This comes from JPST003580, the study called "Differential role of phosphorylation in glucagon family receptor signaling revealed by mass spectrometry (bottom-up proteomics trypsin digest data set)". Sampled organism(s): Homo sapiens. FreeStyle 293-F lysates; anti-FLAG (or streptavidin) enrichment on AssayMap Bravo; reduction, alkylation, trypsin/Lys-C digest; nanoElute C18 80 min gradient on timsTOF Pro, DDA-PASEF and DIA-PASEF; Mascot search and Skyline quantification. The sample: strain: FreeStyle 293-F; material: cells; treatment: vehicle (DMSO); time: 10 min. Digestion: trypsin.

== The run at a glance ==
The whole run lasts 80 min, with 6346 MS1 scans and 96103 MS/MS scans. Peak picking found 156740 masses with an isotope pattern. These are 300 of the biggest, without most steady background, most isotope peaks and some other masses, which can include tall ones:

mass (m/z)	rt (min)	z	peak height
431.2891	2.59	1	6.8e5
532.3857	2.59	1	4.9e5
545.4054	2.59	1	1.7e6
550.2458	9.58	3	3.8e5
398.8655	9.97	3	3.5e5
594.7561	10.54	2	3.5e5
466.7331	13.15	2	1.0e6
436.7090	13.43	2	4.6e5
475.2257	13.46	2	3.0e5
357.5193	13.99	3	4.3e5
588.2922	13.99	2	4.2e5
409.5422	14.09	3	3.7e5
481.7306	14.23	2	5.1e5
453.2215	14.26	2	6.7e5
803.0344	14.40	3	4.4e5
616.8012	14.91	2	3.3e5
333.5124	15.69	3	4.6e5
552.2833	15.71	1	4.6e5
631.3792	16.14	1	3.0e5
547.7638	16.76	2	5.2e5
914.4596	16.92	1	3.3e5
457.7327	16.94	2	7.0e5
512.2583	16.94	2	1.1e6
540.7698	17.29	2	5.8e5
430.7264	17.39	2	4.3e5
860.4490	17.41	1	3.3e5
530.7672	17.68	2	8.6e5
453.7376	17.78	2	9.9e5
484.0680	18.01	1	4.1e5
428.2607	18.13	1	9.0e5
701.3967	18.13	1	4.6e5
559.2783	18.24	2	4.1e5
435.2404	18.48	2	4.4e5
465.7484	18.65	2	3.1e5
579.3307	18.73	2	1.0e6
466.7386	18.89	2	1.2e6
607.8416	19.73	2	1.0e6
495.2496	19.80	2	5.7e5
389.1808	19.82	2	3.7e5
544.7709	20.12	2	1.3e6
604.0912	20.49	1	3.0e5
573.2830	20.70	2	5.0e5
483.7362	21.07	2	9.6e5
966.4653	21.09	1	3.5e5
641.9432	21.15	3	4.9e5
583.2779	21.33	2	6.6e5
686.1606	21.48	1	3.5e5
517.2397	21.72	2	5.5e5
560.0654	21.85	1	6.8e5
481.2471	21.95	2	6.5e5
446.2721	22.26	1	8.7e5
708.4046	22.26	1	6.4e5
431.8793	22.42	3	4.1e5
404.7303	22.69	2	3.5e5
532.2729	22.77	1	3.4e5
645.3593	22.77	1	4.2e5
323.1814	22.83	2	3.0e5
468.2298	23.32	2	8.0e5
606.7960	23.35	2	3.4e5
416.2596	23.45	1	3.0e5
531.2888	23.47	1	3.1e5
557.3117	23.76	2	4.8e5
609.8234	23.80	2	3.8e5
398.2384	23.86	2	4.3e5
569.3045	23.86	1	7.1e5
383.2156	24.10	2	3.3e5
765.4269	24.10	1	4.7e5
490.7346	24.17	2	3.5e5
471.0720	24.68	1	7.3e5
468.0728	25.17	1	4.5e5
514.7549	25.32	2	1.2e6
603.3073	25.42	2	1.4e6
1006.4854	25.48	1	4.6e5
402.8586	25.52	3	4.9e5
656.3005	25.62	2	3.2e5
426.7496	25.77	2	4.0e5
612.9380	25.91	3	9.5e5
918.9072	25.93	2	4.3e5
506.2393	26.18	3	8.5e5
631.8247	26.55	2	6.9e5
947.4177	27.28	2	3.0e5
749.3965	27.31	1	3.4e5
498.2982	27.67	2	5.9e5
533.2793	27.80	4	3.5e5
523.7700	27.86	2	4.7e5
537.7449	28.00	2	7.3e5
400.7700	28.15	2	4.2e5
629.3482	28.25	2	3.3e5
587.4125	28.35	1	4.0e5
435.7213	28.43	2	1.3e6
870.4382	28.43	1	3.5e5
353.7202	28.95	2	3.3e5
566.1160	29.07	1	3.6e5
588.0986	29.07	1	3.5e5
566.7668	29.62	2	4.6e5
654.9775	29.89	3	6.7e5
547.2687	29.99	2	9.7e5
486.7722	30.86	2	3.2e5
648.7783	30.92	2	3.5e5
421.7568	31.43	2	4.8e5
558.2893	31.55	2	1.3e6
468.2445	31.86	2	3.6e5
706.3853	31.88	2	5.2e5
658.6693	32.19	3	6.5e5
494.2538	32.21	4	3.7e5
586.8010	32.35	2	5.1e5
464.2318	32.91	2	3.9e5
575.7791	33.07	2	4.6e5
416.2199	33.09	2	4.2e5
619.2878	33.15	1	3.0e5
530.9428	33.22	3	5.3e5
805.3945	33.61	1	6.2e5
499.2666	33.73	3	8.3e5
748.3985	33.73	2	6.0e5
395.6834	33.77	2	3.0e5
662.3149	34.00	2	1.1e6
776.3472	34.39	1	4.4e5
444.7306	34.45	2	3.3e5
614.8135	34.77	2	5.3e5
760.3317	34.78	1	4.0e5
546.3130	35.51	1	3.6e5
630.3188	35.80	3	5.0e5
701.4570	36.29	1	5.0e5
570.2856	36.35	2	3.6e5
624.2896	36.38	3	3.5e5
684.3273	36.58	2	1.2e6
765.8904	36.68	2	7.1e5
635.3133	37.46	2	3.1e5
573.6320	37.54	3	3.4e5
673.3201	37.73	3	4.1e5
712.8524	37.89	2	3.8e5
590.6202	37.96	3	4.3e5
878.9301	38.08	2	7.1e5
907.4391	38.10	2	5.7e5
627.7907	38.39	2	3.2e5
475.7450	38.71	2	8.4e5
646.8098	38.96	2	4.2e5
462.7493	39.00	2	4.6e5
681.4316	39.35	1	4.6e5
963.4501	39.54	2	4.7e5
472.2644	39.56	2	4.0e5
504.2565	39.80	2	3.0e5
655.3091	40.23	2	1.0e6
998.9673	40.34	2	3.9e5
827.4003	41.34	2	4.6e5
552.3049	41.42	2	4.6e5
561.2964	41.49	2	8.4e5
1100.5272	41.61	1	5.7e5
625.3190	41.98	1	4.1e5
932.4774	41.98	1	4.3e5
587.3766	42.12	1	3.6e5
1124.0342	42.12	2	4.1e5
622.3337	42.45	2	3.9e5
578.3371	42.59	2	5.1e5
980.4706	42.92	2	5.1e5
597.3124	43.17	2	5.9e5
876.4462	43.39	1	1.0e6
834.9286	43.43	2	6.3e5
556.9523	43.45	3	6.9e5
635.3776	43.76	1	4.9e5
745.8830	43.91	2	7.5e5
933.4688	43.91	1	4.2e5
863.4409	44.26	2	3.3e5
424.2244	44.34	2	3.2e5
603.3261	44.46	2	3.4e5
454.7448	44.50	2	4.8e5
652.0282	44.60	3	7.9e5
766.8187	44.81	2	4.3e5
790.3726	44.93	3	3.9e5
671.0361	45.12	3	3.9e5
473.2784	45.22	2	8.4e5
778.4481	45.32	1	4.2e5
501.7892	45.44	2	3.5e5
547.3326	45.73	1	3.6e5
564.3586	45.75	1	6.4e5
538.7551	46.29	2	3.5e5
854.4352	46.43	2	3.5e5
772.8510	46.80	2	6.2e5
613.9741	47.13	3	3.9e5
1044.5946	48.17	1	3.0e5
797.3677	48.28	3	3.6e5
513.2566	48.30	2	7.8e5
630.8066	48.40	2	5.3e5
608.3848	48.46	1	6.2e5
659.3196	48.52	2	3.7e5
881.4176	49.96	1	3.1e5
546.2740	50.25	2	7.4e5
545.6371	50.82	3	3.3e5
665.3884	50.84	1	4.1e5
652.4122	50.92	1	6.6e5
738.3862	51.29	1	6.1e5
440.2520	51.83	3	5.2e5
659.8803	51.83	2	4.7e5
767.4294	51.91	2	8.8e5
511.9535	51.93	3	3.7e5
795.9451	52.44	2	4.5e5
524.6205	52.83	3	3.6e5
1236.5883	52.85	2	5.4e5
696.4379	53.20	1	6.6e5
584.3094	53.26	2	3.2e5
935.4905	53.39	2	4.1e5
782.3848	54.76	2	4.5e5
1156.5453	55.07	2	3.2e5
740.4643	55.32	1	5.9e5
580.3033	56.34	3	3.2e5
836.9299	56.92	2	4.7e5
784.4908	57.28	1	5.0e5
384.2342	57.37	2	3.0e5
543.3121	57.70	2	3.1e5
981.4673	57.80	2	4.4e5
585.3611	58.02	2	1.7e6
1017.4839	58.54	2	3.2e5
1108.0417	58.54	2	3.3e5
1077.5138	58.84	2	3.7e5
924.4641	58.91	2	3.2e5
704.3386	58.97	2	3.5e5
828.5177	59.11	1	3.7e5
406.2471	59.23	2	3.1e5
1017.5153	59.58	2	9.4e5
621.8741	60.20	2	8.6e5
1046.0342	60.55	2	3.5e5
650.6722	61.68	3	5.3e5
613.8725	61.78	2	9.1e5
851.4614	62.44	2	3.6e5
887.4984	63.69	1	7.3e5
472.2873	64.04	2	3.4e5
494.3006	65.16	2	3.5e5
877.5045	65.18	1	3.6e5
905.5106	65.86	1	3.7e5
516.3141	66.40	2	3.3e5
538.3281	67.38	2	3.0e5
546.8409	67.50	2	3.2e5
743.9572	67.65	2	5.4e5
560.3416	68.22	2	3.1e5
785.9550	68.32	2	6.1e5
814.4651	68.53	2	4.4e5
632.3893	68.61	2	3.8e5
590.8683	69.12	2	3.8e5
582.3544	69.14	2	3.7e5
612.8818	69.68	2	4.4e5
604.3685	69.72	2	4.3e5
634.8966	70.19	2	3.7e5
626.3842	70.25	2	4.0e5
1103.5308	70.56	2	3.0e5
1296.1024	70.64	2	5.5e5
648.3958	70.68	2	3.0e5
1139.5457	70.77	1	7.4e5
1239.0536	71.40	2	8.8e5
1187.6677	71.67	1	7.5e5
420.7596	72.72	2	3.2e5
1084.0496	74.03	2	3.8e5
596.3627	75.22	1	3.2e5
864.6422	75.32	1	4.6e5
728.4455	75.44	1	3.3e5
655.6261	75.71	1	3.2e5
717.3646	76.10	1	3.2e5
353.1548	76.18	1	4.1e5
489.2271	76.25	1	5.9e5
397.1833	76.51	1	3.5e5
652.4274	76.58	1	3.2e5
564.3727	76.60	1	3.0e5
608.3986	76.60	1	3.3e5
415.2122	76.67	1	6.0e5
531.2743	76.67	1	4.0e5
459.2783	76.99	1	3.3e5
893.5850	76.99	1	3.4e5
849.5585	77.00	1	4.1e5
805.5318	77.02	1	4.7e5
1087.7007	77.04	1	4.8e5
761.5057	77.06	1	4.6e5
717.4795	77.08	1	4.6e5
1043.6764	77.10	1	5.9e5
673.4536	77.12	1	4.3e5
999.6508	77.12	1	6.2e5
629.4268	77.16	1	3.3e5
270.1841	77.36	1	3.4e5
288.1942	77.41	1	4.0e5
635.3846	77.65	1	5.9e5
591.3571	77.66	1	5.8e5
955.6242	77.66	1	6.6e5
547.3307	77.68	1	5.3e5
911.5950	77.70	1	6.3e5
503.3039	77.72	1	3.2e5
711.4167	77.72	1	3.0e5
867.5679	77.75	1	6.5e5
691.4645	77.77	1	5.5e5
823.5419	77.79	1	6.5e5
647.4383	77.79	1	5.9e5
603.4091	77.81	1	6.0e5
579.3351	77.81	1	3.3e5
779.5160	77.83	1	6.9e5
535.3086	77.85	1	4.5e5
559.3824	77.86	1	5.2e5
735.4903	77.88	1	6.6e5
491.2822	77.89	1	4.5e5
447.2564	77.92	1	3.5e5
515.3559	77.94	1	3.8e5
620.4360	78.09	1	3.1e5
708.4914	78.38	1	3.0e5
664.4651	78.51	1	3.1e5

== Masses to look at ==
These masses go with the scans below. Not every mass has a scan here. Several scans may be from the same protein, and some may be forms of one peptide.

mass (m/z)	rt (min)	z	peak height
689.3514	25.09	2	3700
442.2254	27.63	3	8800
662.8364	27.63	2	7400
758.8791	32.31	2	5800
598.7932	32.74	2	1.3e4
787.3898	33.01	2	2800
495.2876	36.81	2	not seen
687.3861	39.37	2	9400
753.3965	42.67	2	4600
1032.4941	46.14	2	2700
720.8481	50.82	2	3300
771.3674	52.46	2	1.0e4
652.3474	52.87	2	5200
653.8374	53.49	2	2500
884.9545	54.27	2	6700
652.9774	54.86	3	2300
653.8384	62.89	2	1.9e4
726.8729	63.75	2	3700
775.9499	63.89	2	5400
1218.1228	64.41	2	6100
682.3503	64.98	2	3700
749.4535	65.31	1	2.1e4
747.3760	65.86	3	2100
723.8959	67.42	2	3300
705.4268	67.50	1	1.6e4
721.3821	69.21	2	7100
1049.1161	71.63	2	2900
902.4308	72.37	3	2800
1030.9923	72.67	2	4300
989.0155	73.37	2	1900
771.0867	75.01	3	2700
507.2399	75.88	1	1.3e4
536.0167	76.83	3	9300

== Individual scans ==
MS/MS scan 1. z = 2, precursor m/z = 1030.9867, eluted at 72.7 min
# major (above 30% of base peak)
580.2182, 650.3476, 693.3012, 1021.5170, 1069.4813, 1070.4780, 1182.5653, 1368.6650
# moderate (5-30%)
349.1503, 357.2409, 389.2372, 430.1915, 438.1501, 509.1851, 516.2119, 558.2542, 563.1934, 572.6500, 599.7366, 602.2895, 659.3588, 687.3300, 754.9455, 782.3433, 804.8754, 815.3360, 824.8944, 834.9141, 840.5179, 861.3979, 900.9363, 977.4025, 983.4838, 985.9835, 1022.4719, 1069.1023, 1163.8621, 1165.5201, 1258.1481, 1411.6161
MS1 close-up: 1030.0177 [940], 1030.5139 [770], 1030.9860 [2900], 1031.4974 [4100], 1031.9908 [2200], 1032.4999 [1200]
ID: AYNC(cam)AISVIC(cam)C(cam)VFNELK
Confidence: 99%
From: DNA-dependent protein kinase catalytic subunit (PRKDC, P78527)
Annotated peaks:
ion	m/z
b3	349.15
y3	389.24
b4	509.19
b5-NH3	563.19
b5	580.22
y5	650.35
b6	693.30
b8-H2O	861.40
prec-NH3^2	1022.47
y8	1069.48
y8+i	1070.48
y9	1182.57
y11	1368.67
b12	1411.62

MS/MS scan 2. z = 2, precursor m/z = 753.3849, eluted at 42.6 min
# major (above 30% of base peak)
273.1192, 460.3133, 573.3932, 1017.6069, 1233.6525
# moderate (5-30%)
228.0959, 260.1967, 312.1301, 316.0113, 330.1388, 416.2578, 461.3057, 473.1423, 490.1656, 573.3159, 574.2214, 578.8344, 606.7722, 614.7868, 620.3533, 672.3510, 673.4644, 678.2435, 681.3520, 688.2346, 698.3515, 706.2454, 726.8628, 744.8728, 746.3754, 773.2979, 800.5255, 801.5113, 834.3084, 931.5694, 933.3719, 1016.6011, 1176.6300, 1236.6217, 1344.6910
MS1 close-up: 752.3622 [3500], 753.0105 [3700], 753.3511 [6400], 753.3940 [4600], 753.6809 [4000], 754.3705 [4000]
ID: (cam)-SQGC(cam)SEQVLTVLK
Confidence: 85%
From: DNA-dependent protein kinase catalytic subunit (PRKDC, P78527)
Annotated peaks:
ion	m/z
y2	260.20
b2	273.12
b3-H2O	312.13
b3	330.14
y4	460.31
b4-NH3	473.14
b4	490.17
y5	573.39
y12-H2O^2	672.35
y12^2	681.35
b6-H2O	688.23
b6	706.25
prec-NH3^2	744.87
y7	800.53
b7	834.31
b8	933.37
y9	1016.60
y9+i	1017.61
y10	1176.63
y11	1233.65
y12-NH3	1344.69

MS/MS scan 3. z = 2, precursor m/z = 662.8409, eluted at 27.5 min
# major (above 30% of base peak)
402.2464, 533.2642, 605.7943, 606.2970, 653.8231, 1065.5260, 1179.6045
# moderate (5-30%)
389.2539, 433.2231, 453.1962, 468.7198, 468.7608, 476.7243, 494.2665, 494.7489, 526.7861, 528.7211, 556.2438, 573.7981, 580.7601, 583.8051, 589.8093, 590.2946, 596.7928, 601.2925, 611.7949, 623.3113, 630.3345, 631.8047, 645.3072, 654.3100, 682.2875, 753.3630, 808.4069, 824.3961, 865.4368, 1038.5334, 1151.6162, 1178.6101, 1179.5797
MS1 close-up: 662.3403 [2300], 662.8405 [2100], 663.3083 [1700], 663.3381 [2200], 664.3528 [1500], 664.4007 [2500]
ID: KVHEEEIAELQ
Confidence: 95%
From: Neurofilament light polypeptide (NEFL, P07196)
Annotated peaks:
ion	m/z
b7^2	433.22
b4	494.27
b9^2	533.26
b10^2	589.81
b5-NH3	606.30
b5	623.31
prec-H2O^2	653.82
b7	865.44
b9	1065.53
b10	1178.61

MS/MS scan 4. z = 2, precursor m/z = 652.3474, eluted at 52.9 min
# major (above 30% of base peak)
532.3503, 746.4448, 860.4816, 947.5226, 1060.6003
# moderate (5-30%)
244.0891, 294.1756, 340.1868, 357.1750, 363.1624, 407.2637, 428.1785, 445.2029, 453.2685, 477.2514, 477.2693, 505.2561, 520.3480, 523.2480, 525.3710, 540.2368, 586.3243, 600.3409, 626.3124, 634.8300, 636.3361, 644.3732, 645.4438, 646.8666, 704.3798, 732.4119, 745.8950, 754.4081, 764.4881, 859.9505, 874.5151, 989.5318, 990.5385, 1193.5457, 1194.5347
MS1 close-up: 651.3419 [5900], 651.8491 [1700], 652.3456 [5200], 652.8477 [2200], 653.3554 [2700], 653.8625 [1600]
ID: DQLSNPELLFK
Confidence: 99%
From: DNA-dependent protein kinase catalytic subunit (PRKDC, P78527)
Annotated peaks:
ion	m/z
b2	244.09
y2	294.18
internal-PEL	340.19
b3	357.18
y3	407.26
internal-SNPE	428.18
internal-PELL	453.27
y4	520.35
b5-H2O	540.24
y10-NH3^2	586.32
internal-PELLF	600.34
y6	746.44
y7	860.48
y8	947.52
y9	1060.60

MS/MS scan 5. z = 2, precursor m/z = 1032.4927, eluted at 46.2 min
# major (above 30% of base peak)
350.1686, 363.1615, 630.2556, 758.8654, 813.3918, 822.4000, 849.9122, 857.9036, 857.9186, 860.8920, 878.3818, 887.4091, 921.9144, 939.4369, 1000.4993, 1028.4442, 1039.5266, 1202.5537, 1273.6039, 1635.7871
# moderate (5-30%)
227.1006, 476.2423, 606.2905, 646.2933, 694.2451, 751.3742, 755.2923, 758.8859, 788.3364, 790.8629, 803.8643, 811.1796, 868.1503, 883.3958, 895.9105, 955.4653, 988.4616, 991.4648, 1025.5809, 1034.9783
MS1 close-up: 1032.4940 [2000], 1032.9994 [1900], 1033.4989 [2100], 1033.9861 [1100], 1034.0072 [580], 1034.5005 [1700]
ID: KEEENASVIDSAELQAYPA
Confidence: 90%
From: DNA-dependent protein kinase catalytic subunit (PRKDC, P78527)
Annotated peaks:
ion	m/z
y3	350.17
b7	788.34
b15-H2O^2	813.39
b15^2	822.40
b16^2	857.90
b8	887.41
b17^2	939.44
b9	1000.50
b11	1202.55
b12	1273.60

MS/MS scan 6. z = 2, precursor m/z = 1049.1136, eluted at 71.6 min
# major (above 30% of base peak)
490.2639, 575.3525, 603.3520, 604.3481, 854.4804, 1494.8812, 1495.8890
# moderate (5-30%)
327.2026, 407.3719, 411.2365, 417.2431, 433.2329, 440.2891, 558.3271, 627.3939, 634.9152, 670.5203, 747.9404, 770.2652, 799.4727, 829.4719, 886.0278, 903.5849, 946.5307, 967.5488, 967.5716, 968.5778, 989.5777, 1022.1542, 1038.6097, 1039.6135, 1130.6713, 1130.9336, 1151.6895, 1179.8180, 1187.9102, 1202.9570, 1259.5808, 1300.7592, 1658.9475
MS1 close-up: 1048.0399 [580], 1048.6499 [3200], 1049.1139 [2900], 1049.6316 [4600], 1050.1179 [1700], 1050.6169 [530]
ID: VIGGLYPVFLAIPVNGGLAAR
Confidence: 90%
From: Transmembrane protein 126A (TMEM126A, Q9H061)
Annotated peaks:
ion	m/z
b4	327.20
b5	440.29
a6	575.35
b6	603.35
y15^2	747.94
b8	799.47
y16^2	829.47
y9	854.48
y17^2	886.03
b9	946.53
y10	967.57
y11	1038.61
b11	1130.67
y12	1151.69
y15	1494.88
y15+i	1495.89

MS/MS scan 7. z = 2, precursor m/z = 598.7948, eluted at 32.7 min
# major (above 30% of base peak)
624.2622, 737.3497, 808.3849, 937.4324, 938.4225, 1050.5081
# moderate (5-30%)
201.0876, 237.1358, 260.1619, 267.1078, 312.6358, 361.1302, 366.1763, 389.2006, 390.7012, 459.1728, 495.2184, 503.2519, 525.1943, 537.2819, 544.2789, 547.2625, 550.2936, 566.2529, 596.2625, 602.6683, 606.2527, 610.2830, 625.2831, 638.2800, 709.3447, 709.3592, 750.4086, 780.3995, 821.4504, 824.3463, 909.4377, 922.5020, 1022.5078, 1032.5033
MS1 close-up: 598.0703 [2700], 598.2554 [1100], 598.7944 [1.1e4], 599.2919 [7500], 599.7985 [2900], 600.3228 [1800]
Relative to scan 3, the neutral mass is about 128.09 Da lighter. Moved by the same mass: that scan's b4 to 366.18 (b3 here), b5 to 495.22 (b4 here), b7 to 737.35 (b6 here), b9 to 937.43 (b8 here), b10 to 1050.51 (b9 here).
ID: VHEEEIAELQ
Confidence: 99%
From: Neurofilament light polypeptide (NEFL, P07196)
Annotated peaks:
ion	m/z
internal-AE	201.09
b2	237.14
y2	260.16
internal-HE	267.11
b5^2	312.64
b3	366.18
y3	389.20
b4	495.22
internal-HEEE	525.19
b5-H2O	606.25
b5	624.26
b6	737.35
b7	808.38
a8	909.44
b8	937.43
b9-H2O	1032.50
b9	1050.51

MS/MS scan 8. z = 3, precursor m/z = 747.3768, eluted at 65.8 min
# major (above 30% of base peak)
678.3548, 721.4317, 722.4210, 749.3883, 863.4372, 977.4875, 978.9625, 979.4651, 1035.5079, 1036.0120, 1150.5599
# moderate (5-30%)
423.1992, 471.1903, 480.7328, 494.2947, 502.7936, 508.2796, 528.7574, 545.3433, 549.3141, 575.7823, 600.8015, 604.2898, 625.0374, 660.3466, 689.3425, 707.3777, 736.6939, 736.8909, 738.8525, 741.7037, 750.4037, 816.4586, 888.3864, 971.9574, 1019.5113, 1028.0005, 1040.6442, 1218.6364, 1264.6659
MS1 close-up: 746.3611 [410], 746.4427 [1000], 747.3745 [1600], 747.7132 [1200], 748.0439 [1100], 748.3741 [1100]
ID: GLLGEVHPSEMINNAENLFR
Confidence: 90%
From: DNA-dependent protein kinase catalytic subunit (PRKDC, P78527)
Annotated peaks:
ion	m/z
internal-GEVH	423.20
y8-NH3^2	480.73
y4	549.31
b11^2	575.78
y5-H2O	660.35
y5	678.35
b13^2	689.34
prec-NH3^3	741.70
y6	749.39
y7	863.44
y8	977.49
y17^2	978.96
y17^2+i	979.47
b10	1019.51
y18^2	1035.51
y18^2+i	1036.01
b11	1150.56

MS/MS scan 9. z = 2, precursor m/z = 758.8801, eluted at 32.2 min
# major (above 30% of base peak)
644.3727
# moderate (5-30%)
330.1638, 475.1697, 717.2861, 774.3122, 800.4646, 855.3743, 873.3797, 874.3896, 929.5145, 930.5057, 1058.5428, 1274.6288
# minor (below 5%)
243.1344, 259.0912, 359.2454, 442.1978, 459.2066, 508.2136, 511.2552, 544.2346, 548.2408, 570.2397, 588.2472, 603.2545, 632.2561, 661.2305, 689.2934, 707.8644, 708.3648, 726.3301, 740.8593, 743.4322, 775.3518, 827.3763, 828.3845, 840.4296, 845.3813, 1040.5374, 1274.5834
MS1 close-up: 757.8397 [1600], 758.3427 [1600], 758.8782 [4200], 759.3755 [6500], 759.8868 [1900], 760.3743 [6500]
ID: LESEEEGVPSTAIR
Confidence: 99%
From: Cyclin-dependent kinase 1 (CDK1, P06493)
Annotated peaks:
ion	m/z
b2	243.13
internal-EE	259.09
b3	330.16
y3	359.25
b4	459.21
b5-H2O	570.24
b5	588.25
y6	644.37
a6	689.29
b6	717.29
y7	743.43
b7	774.31
y8	800.46
a8	845.38
b8-H2O	855.37
b8	873.38
y9	929.51
y10-H2O	1040.54
y10	1058.54
y12	1274.63

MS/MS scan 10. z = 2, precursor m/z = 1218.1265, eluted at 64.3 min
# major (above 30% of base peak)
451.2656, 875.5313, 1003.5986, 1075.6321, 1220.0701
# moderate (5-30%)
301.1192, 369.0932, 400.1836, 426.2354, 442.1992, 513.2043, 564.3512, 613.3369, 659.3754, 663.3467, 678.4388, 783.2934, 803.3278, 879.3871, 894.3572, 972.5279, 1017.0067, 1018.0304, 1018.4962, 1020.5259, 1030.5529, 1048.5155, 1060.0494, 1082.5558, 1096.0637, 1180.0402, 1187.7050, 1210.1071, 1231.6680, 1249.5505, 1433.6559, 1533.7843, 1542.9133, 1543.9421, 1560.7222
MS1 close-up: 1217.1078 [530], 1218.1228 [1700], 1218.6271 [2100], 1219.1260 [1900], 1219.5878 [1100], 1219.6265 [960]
ID: TFEGGGC(cam)GQPSGILAQPTLLYLR
Confidence: 80%
From: DNA-dependent protein kinase catalytic subunit (PRKDC, P78527), if the peptide is right
Annotated peaks:
ion	m/z
y3	451.27
y4	564.35
y7	875.53
b9	894.36
y18^2	972.53
y8	1003.60
y20-H2O^2	1020.53
y10	1187.71
b16	1560.72

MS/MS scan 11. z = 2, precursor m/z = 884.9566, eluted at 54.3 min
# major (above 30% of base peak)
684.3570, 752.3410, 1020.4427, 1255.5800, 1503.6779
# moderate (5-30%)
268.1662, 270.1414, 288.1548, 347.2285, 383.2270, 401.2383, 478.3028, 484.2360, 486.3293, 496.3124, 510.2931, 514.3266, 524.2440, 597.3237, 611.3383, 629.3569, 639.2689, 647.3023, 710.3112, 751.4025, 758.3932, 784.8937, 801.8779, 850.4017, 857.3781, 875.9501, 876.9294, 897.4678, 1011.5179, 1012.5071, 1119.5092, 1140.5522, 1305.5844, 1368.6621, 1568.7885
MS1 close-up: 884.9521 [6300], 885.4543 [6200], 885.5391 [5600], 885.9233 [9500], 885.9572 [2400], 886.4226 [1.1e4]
ID: TVSLLDENNVSSYLSK
Confidence: 99%
From: DNA-dependent protein kinase catalytic subunit (PRKDC, P78527)
Annotated peaks:
ion	m/z
b3-H2O	270.14
b3	288.15
y3	347.23
b4-H2O	383.23
b4	401.24
a5	486.33
b5-H2O	496.31
y4	510.29
b5	514.33
y5	597.32
b6-H2O	611.34
b6	629.36
y6	684.36
b7	758.39
y14^2	784.89
prec-H2O^2	875.95
y8	897.47
y9	1011.52
y10	1140.55
y11	1255.58
y12	1368.66
y14	1568.79
Likely interfering peptide: APVPTGEVYFADSFDR (2+, m/z 885.92): b3 268.17, y4 524.24, y5 639.27, y6 710.31, b8 751.40, y7 857.38, y8 1020.44, y9 1119.51, y13 1503.68

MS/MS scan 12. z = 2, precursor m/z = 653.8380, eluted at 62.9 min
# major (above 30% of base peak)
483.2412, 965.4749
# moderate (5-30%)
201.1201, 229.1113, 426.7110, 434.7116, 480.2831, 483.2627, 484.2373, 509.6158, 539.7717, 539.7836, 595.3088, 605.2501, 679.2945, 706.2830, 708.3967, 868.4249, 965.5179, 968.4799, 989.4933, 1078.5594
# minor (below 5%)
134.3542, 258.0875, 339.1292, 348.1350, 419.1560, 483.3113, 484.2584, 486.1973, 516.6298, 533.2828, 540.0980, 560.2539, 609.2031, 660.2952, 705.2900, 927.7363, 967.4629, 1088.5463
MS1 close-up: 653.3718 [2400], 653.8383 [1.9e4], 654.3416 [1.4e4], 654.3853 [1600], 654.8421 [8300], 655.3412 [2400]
ID: DILPC(cam)LDGYLK
Confidence: 99%
From: DNA-dependent protein kinase catalytic subunit (PRKDC, P78527)
Annotated peaks:
ion	m/z
y7^2	434.71
y4	480.28
y8^2	483.24
internal-ILPC(cam)	484.26
y9^2	539.78
y5	595.31
internal-PC(cam)LDGY	706.28
y6	708.40
y7	868.42
y8	965.47
y9	1078.56

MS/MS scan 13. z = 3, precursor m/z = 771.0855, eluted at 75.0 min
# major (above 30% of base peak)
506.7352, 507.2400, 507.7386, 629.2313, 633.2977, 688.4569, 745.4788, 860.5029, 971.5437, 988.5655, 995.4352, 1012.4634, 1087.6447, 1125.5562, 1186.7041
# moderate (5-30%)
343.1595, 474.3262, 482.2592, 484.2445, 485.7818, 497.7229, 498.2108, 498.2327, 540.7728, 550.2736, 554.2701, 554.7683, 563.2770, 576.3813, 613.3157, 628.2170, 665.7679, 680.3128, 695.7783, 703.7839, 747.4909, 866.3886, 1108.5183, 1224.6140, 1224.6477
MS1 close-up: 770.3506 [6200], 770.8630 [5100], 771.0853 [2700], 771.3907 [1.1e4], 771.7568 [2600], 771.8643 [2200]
ID: QLNH(cam)FWEIVVQDGITLITK
Confidence: 50%
Alternative assignments: (cam)-QLNHFWEIVVQDGITLITK - 10%
From: X-ray repair cross-complementing protein 5 (XRCC5, P13010), if the peptide is right
Annotated peaks for the first candidate:
ion	m/z
internal-VQD	343.16
y4	474.33
y9-H2O^2	485.78
b7^2	506.74
b7^2+i	507.24
b7^2+2i	507.74
b4	550.27
b8-H2O^2	554.27
b8-NH3^2	554.77
b8^2	563.28
b5-NH3	680.31
y6	688.46
y7	745.48
y8	860.50
b6-NH3	866.39
y9-NH3	971.54
y9	988.57
b7-NH3	995.44
b7	1012.46
y10	1087.64
b8-NH3	1108.52
b8	1125.56
y11	1186.70
b9	1224.61

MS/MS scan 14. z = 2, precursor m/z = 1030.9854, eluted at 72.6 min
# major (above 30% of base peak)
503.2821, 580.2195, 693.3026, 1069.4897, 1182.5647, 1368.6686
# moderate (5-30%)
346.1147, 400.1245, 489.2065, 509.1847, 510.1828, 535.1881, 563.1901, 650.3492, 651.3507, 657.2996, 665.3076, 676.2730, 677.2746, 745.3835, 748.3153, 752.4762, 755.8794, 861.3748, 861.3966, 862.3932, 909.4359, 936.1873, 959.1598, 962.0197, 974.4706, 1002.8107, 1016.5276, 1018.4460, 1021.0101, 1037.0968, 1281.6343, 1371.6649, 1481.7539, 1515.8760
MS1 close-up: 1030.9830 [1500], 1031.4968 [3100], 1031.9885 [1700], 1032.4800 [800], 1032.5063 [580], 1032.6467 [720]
Same precursor as scan 1 and at about the same time. Shared peaks include that scan's b4, b5, b6, y5, y8, y9 and y11.
ID: AYNC(cam)AISVIC(cam)C(cam)VFNELK
Confidence: 99%
From: DNA-dependent protein kinase catalytic subunit (PRKDC, P78527)
Annotated peaks:
ion	m/z
y4	503.28
b4	509.18
b5-NH3	563.19
b5	580.22
y5	650.35
a6	665.31
b6-NH3	676.27
b6	693.30
b8-H2O	861.40
b9-H2O	974.47
y8	1069.49
y9	1182.56
y10	1281.63
y11	1368.67
y12	1481.75

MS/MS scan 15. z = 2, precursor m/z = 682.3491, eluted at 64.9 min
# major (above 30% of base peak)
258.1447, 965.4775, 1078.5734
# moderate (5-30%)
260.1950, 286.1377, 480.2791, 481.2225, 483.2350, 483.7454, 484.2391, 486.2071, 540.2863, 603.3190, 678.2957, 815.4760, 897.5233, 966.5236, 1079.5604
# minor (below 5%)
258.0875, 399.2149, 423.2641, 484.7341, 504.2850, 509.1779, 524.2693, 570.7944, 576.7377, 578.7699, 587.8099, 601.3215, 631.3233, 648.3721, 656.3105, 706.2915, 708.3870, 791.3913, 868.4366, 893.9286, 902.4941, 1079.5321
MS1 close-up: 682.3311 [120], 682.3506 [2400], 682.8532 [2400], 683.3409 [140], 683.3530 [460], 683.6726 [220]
Relative to scan 12, the neutral mass is about 57.02 Da heavier. Recurring here: that scan's y4, y6, y7, y8, y8^2 and y9.
ID: (cam)-DILPC(cam)LDGYLK
Confidence: 65%
Alternative assignments: D(cam)ILPC(cam)LDGYLK - 5%
From: DNA-dependent protein kinase catalytic subunit (PRKDC, P78527), if the peptide is right
Annotated peaks for the first candidate:
ion	m/z
a2	258.14
y2	260.20
b2	286.14
y3	423.26
y4	480.28
y8^2	483.24
y10-NH3^2	587.81
b5	656.31
y6	708.39
y7	868.44
y8	965.48
y9	1078.57

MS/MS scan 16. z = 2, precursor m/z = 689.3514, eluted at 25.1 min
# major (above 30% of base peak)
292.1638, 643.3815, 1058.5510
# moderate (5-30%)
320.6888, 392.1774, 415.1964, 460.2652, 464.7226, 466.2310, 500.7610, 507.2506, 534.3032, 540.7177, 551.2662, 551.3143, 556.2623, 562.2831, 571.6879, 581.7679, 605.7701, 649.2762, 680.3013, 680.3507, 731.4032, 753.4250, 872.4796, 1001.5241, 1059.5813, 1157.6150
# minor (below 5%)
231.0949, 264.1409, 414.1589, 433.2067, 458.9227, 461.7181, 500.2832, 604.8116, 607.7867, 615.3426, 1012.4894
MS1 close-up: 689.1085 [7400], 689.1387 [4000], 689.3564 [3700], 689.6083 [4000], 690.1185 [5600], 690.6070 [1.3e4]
ID: (cam)-YVGETQPTGQIK
Confidence: 40%
From: Deoxynucleoside triphosphate triphosphohydrolase SAMHD1 (SAMHD1, Q9Y3Z3), if the peptide is right
Annotated peaks:
ion	m/z
a2	292.16
y6	643.38
prec-H2O^2	680.35
y7-H2O	753.43
y8	872.48
y9	1001.52
y10	1058.55
y11	1157.62

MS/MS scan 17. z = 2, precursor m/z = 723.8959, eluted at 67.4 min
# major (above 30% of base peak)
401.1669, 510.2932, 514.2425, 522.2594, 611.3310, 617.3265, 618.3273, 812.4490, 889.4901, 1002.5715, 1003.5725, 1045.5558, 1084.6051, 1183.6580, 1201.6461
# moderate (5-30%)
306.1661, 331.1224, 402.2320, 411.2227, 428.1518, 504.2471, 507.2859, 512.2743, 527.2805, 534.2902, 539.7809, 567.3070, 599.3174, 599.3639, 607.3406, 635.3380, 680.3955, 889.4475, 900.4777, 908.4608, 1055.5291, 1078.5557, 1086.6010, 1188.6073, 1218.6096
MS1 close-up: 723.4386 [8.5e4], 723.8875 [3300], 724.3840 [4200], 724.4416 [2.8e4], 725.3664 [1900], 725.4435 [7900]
ID: LGLSYTPLAEVGLN
Confidence: 85%
From: DNA-dependent protein kinase catalytic subunit (PRKDC, P78527)
Annotated peaks:
ion	m/z
y4	402.23
internal-PLAE	411.22
internal-PLAEV	510.29
b5	534.29
a6	607.34
b6-H2O	617.33
b6	635.34
y8	812.45
b10	1045.56
b12	1201.65

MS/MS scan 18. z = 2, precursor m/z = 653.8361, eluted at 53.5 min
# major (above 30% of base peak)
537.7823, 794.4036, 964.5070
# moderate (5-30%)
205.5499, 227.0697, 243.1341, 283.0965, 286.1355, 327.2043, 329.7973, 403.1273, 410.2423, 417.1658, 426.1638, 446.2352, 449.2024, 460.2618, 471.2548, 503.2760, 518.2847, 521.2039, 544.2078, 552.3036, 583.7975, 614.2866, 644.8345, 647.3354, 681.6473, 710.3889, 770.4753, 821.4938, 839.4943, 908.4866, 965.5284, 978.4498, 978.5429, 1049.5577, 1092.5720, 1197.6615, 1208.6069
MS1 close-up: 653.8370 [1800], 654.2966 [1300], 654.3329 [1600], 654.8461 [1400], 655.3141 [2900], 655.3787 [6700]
ID: VDQGIFEELTR
Confidence: 99%
From: TBC1 domain family member 9B (TBC1D9B, Q66K14)
Annotated peaks:
ion	m/z
internal-EL	243.13
y9-H2O^2	537.78
prec-H2O^2	644.83
y5	647.34
y6	794.40
y8	964.51
y9	1092.57

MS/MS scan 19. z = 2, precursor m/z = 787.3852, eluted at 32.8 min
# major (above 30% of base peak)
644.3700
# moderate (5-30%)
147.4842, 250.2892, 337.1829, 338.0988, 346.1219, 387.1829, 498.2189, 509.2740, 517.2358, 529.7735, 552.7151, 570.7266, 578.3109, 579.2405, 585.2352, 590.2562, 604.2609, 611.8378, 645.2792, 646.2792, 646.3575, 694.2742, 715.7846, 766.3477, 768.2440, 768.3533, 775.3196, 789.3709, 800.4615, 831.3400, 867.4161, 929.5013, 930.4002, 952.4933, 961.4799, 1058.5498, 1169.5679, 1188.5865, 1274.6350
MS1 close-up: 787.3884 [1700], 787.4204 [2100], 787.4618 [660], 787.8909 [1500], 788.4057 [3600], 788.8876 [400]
Against scan 9, this peptide measures about 57.01 Da heavier. Recurring here: that scan's y6, y8, y9, y10 and y12. Shifted by that mass: scan 9's b3 to 387.18, b7 to 831.34, b8 to 930.40.
ID: (cam)-LESEEEGVPSTAIR
Confidence: 75%
From: Cyclin-dependent kinase 1 (CDK1, P06493), if the peptide is right
Annotated peaks:
ion	m/z
internal-ESE	346.12
b3	387.18
b4-H2O	498.22
y10^2	529.77
y6	644.37
b5	645.28
y8	800.46
b7	831.34
y9	929.50
b8	930.40
y10	1058.55
y11-H2O	1169.57
y12	1274.64

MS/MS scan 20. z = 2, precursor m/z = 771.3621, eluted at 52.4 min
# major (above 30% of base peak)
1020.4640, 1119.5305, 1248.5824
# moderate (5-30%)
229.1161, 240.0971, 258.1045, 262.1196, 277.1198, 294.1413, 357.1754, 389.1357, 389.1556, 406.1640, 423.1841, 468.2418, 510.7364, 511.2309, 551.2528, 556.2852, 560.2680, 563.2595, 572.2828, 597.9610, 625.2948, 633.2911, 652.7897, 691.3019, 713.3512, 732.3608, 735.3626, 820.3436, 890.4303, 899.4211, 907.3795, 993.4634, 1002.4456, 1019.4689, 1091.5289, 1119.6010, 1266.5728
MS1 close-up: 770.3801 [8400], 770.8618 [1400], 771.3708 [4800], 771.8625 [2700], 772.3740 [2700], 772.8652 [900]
ID: EFREEESLVEQF
Confidence: 99%
From: DNA-dependent protein kinase catalytic subunit (PRKDC, P78527)
Annotated peaks:
ion	m/z
internal-VE	229.12
b2	277.12
y2	294.14
internal-VEQ	357.18
y3-NH3	406.16
y3	423.18
b8^2	510.74
b9^2	560.27
b5	691.30
b6	820.34
b7	907.38
b8-H2O	1002.45
b8	1020.46
a9	1091.53
b9	1119.53
b10	1248.58

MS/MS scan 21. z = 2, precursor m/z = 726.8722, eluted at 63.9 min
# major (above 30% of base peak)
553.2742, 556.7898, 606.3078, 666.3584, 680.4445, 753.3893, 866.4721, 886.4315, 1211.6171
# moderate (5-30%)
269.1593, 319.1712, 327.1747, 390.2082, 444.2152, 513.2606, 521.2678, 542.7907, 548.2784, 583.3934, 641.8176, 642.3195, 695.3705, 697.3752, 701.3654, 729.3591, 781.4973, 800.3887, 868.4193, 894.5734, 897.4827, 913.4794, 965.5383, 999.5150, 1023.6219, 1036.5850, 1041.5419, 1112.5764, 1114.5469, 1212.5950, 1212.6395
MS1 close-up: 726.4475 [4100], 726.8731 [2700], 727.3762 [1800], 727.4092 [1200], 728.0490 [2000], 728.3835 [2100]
ID: GLAPDLPEDLYHL
Confidence: 99%
From: Small ribosomal subunit protein uS15 (RPS13, P62277)
Annotated peaks:
ion	m/z
y2	269.16
y10^2	606.31
y11^2	641.82
y5-H2O	642.32
y7-H2O	868.42
y7	886.43
y8	999.52
y9	1114.55
y10	1211.62

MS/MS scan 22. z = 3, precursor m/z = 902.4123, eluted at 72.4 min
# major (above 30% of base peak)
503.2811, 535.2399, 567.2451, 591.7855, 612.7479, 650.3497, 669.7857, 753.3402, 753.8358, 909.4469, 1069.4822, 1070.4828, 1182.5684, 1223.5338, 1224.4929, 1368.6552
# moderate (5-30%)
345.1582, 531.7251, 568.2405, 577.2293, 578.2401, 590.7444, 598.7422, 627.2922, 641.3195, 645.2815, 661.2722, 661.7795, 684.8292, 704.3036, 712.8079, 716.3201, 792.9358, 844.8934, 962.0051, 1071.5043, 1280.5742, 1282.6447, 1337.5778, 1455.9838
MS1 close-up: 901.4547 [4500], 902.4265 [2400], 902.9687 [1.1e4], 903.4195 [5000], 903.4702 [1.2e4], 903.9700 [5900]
Against scan 1, this peptide measures about 644.26 Da heavier. The peaks in common include scan 1's y5, y8, y9 and y11. Moved by the same mass: that scan's b5 to 1224.49 (b10 here), b6 to 1337.58 (b11 here).
ID: LYHC(cam)AAYNC(cam)AISVIC(cam)C(cam)VFNELK
Confidence: 99%
From: DNA-dependent protein kinase catalytic subunit (PRKDC, P78527)
Annotated peaks:
ion	m/z
internal-C(cam)AI	345.16
y4	503.28
y8^2	535.24
b9^2	577.23
y9^2	591.79
b10^2	612.75
y10^2	641.32
b5	645.28
y5	650.35
y11^2	684.83
b12-NH3^2	704.30
b12^2	712.81
b6	716.32
b13-H2O^2	753.34
b13-NH3^2	753.84
y7	909.45
y8	1069.48
y8+i	1070.48
y9	1182.57
b20^2	1223.53
b10	1224.49
b11	1337.58
y11	1368.66

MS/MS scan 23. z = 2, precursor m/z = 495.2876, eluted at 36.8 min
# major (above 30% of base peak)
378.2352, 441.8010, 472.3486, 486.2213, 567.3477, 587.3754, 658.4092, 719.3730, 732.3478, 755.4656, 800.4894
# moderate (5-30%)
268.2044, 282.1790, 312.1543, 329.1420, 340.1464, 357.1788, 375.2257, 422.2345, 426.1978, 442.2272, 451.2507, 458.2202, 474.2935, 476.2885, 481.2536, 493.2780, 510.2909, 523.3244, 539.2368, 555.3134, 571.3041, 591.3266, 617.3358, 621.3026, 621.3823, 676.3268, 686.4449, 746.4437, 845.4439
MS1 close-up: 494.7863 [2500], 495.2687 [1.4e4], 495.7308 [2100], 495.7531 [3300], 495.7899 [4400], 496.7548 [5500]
ID: AYPALVVEK
Confidence: 99%
From: DNA-dependent protein kinase catalytic subunit (PRKDC, P78527)
Annotated peaks:
ion	m/z
internal-PAL	282.18
y3	375.23
y7^2	378.24
y8-NH3^2	451.25
y4	474.29
y5	587.38
y6	658.41
y7	755.47

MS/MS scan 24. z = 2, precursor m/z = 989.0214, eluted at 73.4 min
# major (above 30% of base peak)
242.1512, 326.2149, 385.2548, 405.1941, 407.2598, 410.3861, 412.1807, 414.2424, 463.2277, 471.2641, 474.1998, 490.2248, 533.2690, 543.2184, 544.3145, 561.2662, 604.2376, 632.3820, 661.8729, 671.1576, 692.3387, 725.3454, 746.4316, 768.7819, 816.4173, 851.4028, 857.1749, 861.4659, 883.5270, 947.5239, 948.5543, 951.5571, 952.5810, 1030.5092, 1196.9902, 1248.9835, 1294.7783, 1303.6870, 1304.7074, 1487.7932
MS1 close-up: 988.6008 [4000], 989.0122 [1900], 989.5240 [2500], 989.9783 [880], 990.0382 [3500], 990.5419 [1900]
Compared with scan 4, this peptide measures about 673.35 Da heavier. Shared peaks include scan 4's y3, y6 and y8. Moved by the same mass: scan 4's b3 to 1030.51 (b9 here).
ID: DFINALDQLSNPELLFK
Confidence: 70%
From: DNA-dependent protein kinase catalytic subunit (PRKDC, P78527), if the peptide is right
Annotated peaks:
ion	m/z
y3	407.26
b4	490.22
a5	533.27
b5	561.27
y6	746.43
y8	947.52
b9	1030.51
y11	1303.69
y13	1487.79

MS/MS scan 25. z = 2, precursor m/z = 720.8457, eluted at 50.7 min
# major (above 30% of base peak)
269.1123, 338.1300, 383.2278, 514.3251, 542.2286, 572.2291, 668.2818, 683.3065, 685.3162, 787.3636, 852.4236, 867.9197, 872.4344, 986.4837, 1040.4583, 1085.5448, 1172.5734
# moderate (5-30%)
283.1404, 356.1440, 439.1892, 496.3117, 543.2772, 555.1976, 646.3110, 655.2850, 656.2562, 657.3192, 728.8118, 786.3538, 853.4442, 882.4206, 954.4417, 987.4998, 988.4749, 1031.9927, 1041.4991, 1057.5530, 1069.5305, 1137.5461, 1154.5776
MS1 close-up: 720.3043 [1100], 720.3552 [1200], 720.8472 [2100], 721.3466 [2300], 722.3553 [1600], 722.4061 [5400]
Relative to scan 11, the neutral mass is about 328.22 Da lighter. Shared peaks include that scan's b5. Moved by the same mass: that scan's y6 to 356.14 (y3 here), y9 to 683.31 (y6 here), y12 to 1040.46 (y9 here).
ID: TVSLLDENNVSSY
Confidence: 99%
From: DNA-dependent protein kinase catalytic subunit (PRKDC, P78527)
Annotated peaks:
ion	m/z
y2	269.11
y3-H2O	338.13
y3	356.14
b4-H2O	383.23
b5-H2O	496.31
b5	514.33
y6	683.31
b8	872.43
b9	986.48
y9	1040.46
a10	1057.55
b10	1085.54
b11-H2O	1154.58
b11	1172.57

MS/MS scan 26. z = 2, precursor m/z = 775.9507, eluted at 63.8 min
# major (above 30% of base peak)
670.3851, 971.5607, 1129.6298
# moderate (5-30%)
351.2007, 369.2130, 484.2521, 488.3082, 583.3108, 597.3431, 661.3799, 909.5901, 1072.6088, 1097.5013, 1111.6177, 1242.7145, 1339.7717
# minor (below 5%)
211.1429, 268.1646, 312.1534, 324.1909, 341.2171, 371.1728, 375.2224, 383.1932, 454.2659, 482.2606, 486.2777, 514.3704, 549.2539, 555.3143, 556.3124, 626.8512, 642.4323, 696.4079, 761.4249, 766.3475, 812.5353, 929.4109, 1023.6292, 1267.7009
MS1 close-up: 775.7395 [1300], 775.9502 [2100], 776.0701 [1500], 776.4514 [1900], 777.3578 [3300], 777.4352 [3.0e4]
ID: GLIDENPGLQLIIR
Confidence: 90%
From: DNA-dependent protein kinase catalytic subunit (PRKDC, P78527)
Annotated peaks:
ion	m/z
y4	514.37
y5	642.43
y7	812.54
y8	909.59
y9	1023.63
y11	1267.70

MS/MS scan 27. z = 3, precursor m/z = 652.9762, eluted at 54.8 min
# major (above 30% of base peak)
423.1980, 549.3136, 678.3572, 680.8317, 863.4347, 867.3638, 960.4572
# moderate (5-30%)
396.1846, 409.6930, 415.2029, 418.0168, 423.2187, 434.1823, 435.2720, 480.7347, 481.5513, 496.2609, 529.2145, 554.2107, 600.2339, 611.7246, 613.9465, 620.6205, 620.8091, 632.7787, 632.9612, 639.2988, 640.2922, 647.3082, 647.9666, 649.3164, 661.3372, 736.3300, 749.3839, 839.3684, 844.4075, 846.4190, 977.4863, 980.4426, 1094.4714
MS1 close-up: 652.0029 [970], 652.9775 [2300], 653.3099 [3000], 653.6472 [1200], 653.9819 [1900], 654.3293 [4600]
Compared with scan 8, the neutral mass is about 283.20 Da lighter. Shared peaks include scan 8's y4, y5, y6, y7 and y8. Moved by the same mass, divided by the ion's charge: scan 8's b11 to 867.36 (b8 here), b11^2 to 434.18 (b8^2 here).
ID: GEVHPSEMINNAENLFR
Confidence: 99%
From: DNA-dependent protein kinase catalytic subunit (PRKDC, P78527)
Annotated peaks:
ion	m/z
b4	423.20
y7-H2O^2	423.22
b8^2	434.18
y3	435.27
y8-NH3^2	480.73
y4	549.31
b12^2	640.29
prec-NH3^3	647.31
y5-NH3	661.34
y5	678.36
b7	736.33
y6	749.38
a8	839.37
y7-NH3	846.42
y7	863.43
b8	867.36
y8-NH3	960.46
y8	977.49
b9	980.44

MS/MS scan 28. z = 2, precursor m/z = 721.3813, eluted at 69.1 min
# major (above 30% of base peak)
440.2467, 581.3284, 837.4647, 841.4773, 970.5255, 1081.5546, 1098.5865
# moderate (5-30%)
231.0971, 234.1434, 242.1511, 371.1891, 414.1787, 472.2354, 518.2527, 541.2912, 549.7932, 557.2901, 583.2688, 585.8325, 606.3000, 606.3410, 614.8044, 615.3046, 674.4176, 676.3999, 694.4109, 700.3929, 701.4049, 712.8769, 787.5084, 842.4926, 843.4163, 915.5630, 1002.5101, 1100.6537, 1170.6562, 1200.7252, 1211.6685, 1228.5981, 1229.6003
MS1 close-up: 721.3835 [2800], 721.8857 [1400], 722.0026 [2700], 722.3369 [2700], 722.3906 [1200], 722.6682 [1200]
ID: TEIQEFISFISK
Confidence: 99%
From: DNA-dependent protein kinase catalytic subunit (PRKDC, P78527)
Annotated peaks:
ion	m/z
b2	231.10
y2	234.14
internal-IQ	242.15
internal-EIQ	371.19
b4	472.24
y9-NH3^2	541.29
y9^2	549.79
y5	581.33
b5-H2O	583.27
y10^2	606.34
y6-H2O	676.40
y6	694.41
prec-NH3^2	712.88
y7	841.48
b7-H2O	843.42
y8	970.53
y9-NH3	1081.55
y9	1098.59
y10	1211.67

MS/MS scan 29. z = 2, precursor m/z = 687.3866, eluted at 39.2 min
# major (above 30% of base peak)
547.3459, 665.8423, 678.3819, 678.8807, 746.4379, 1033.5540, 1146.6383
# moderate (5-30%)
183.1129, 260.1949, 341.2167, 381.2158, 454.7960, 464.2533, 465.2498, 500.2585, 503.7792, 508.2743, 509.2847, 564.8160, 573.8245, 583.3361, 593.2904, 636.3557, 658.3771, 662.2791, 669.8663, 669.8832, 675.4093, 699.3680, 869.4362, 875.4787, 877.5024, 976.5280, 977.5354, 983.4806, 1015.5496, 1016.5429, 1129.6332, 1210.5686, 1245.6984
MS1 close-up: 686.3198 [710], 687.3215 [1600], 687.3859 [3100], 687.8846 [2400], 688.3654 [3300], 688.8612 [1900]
ID: QVLGTEAQSSLLK
Confidence: 99%
From: DNA-dependent protein kinase catalytic subunit (PRKDC, P78527)
Annotated peaks:
ion	m/z
y2	260.19
b3	341.22
b4-NH3	381.22
y10-H2O^2	508.27
y5	547.35
y11-H2O^2	564.82
y11^2	573.82
y6-NH3	658.38
y6	675.41
prec-H2O^2	678.38
prec-NH3^2	678.88
b7	699.37
y7	746.44
y8	875.48
y9	976.53
b10-H2O	983.48
y10-H2O	1015.55
y10-NH3	1016.54
y10	1033.55
y11	1146.64
y12	1245.70

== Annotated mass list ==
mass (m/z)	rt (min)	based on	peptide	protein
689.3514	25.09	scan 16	(cam)-YVGETQPTGQIK (only a guess)	SAMHD1, if the peptide is right
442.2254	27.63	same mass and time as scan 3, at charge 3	KVHEEEIAELQ	NEFL
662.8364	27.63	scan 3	KVHEEEIAELQ	NEFL
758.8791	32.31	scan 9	LESEEEGVPSTAIR	CDK1
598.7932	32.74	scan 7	VHEEEIAELQ	NEFL
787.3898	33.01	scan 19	(cam)-LESEEEGVPSTAIR (uncertain)	CDK1, if the peptide is right
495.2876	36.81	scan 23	AYPALVVEK	PRKDC
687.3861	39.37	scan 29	QVLGTEAQSSLLK	PRKDC
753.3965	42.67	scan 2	(cam)-SQGC(cam)SEQVLTVLK	PRKDC
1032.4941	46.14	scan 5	KEEENASVIDSAELQAYPA	PRKDC
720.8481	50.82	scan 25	TVSLLDENNVSSY	PRKDC
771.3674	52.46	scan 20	EFREEESLVEQF	PRKDC
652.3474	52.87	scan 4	DQLSNPELLFK	PRKDC
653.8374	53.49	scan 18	VDQGIFEELTR	TBC1D9B
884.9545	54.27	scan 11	TVSLLDENNVSSYLSK	PRKDC
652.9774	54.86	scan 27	GEVHPSEMINNAENLFR	PRKDC
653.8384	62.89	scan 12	DILPC(cam)LDGYLK	PRKDC
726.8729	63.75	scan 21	GLAPDLPEDLYHL	RPS13
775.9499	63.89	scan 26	GLIDENPGLQLIIR	PRKDC
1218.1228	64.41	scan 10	TFEGGGC(cam)GQPSGILAQPTLLYLR (uncertain)	PRKDC, if the peptide is right
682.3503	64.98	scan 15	(cam)-DILPC(cam)LDGYLK (uncertain)	PRKDC, if the peptide is right
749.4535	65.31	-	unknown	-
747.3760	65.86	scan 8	GLLGEVHPSEMINNAENLFR	PRKDC
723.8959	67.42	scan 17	LGLSYTPLAEVGLN	PRKDC
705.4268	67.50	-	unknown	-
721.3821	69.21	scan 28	TEIQEFISFISK	PRKDC
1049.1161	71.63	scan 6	VIGGLYPVFLAIPVNGGLAAR	TMEM126A
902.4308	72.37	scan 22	LYHC(cam)AAYNC(cam)AISVIC(cam)C(cam)VFNELK	PRKDC
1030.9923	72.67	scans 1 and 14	AYNC(cam)AISVIC(cam)C(cam)VFNELK	PRKDC
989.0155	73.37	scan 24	DFINALDQLSNPELLFK (uncertain)	PRKDC, if the peptide is right
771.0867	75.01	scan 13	QLNH(cam)FWEIVVQDGITLITK (only a guess)	XRCC5, if the peptide is right
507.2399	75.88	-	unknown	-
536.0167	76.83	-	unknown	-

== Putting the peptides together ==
- Scans 1, 2, 4, 5, 8, 11, 12, 14, 17, 20, 22, 23, 25, 26, 27, 28 and 29: 16 peptides of DNA-dependent protein kinase catalytic subunit (PRKDC, P78527). These scans cover residues 179-198, 758-771, 791-801, 1088-1099, 1280-1292, 1939-1960, 2509-2522, 3136-3147, 3290-3318, 3426-3449 and 3576-3586 of its 4128 residues. Scans 10, 15 and 24 may belong here too.
- Scans 3 and 7: 2 peptides of Neurofilament light polypeptide (NEFL, P07196). These scans cover residues 225-235 of its 543 residues.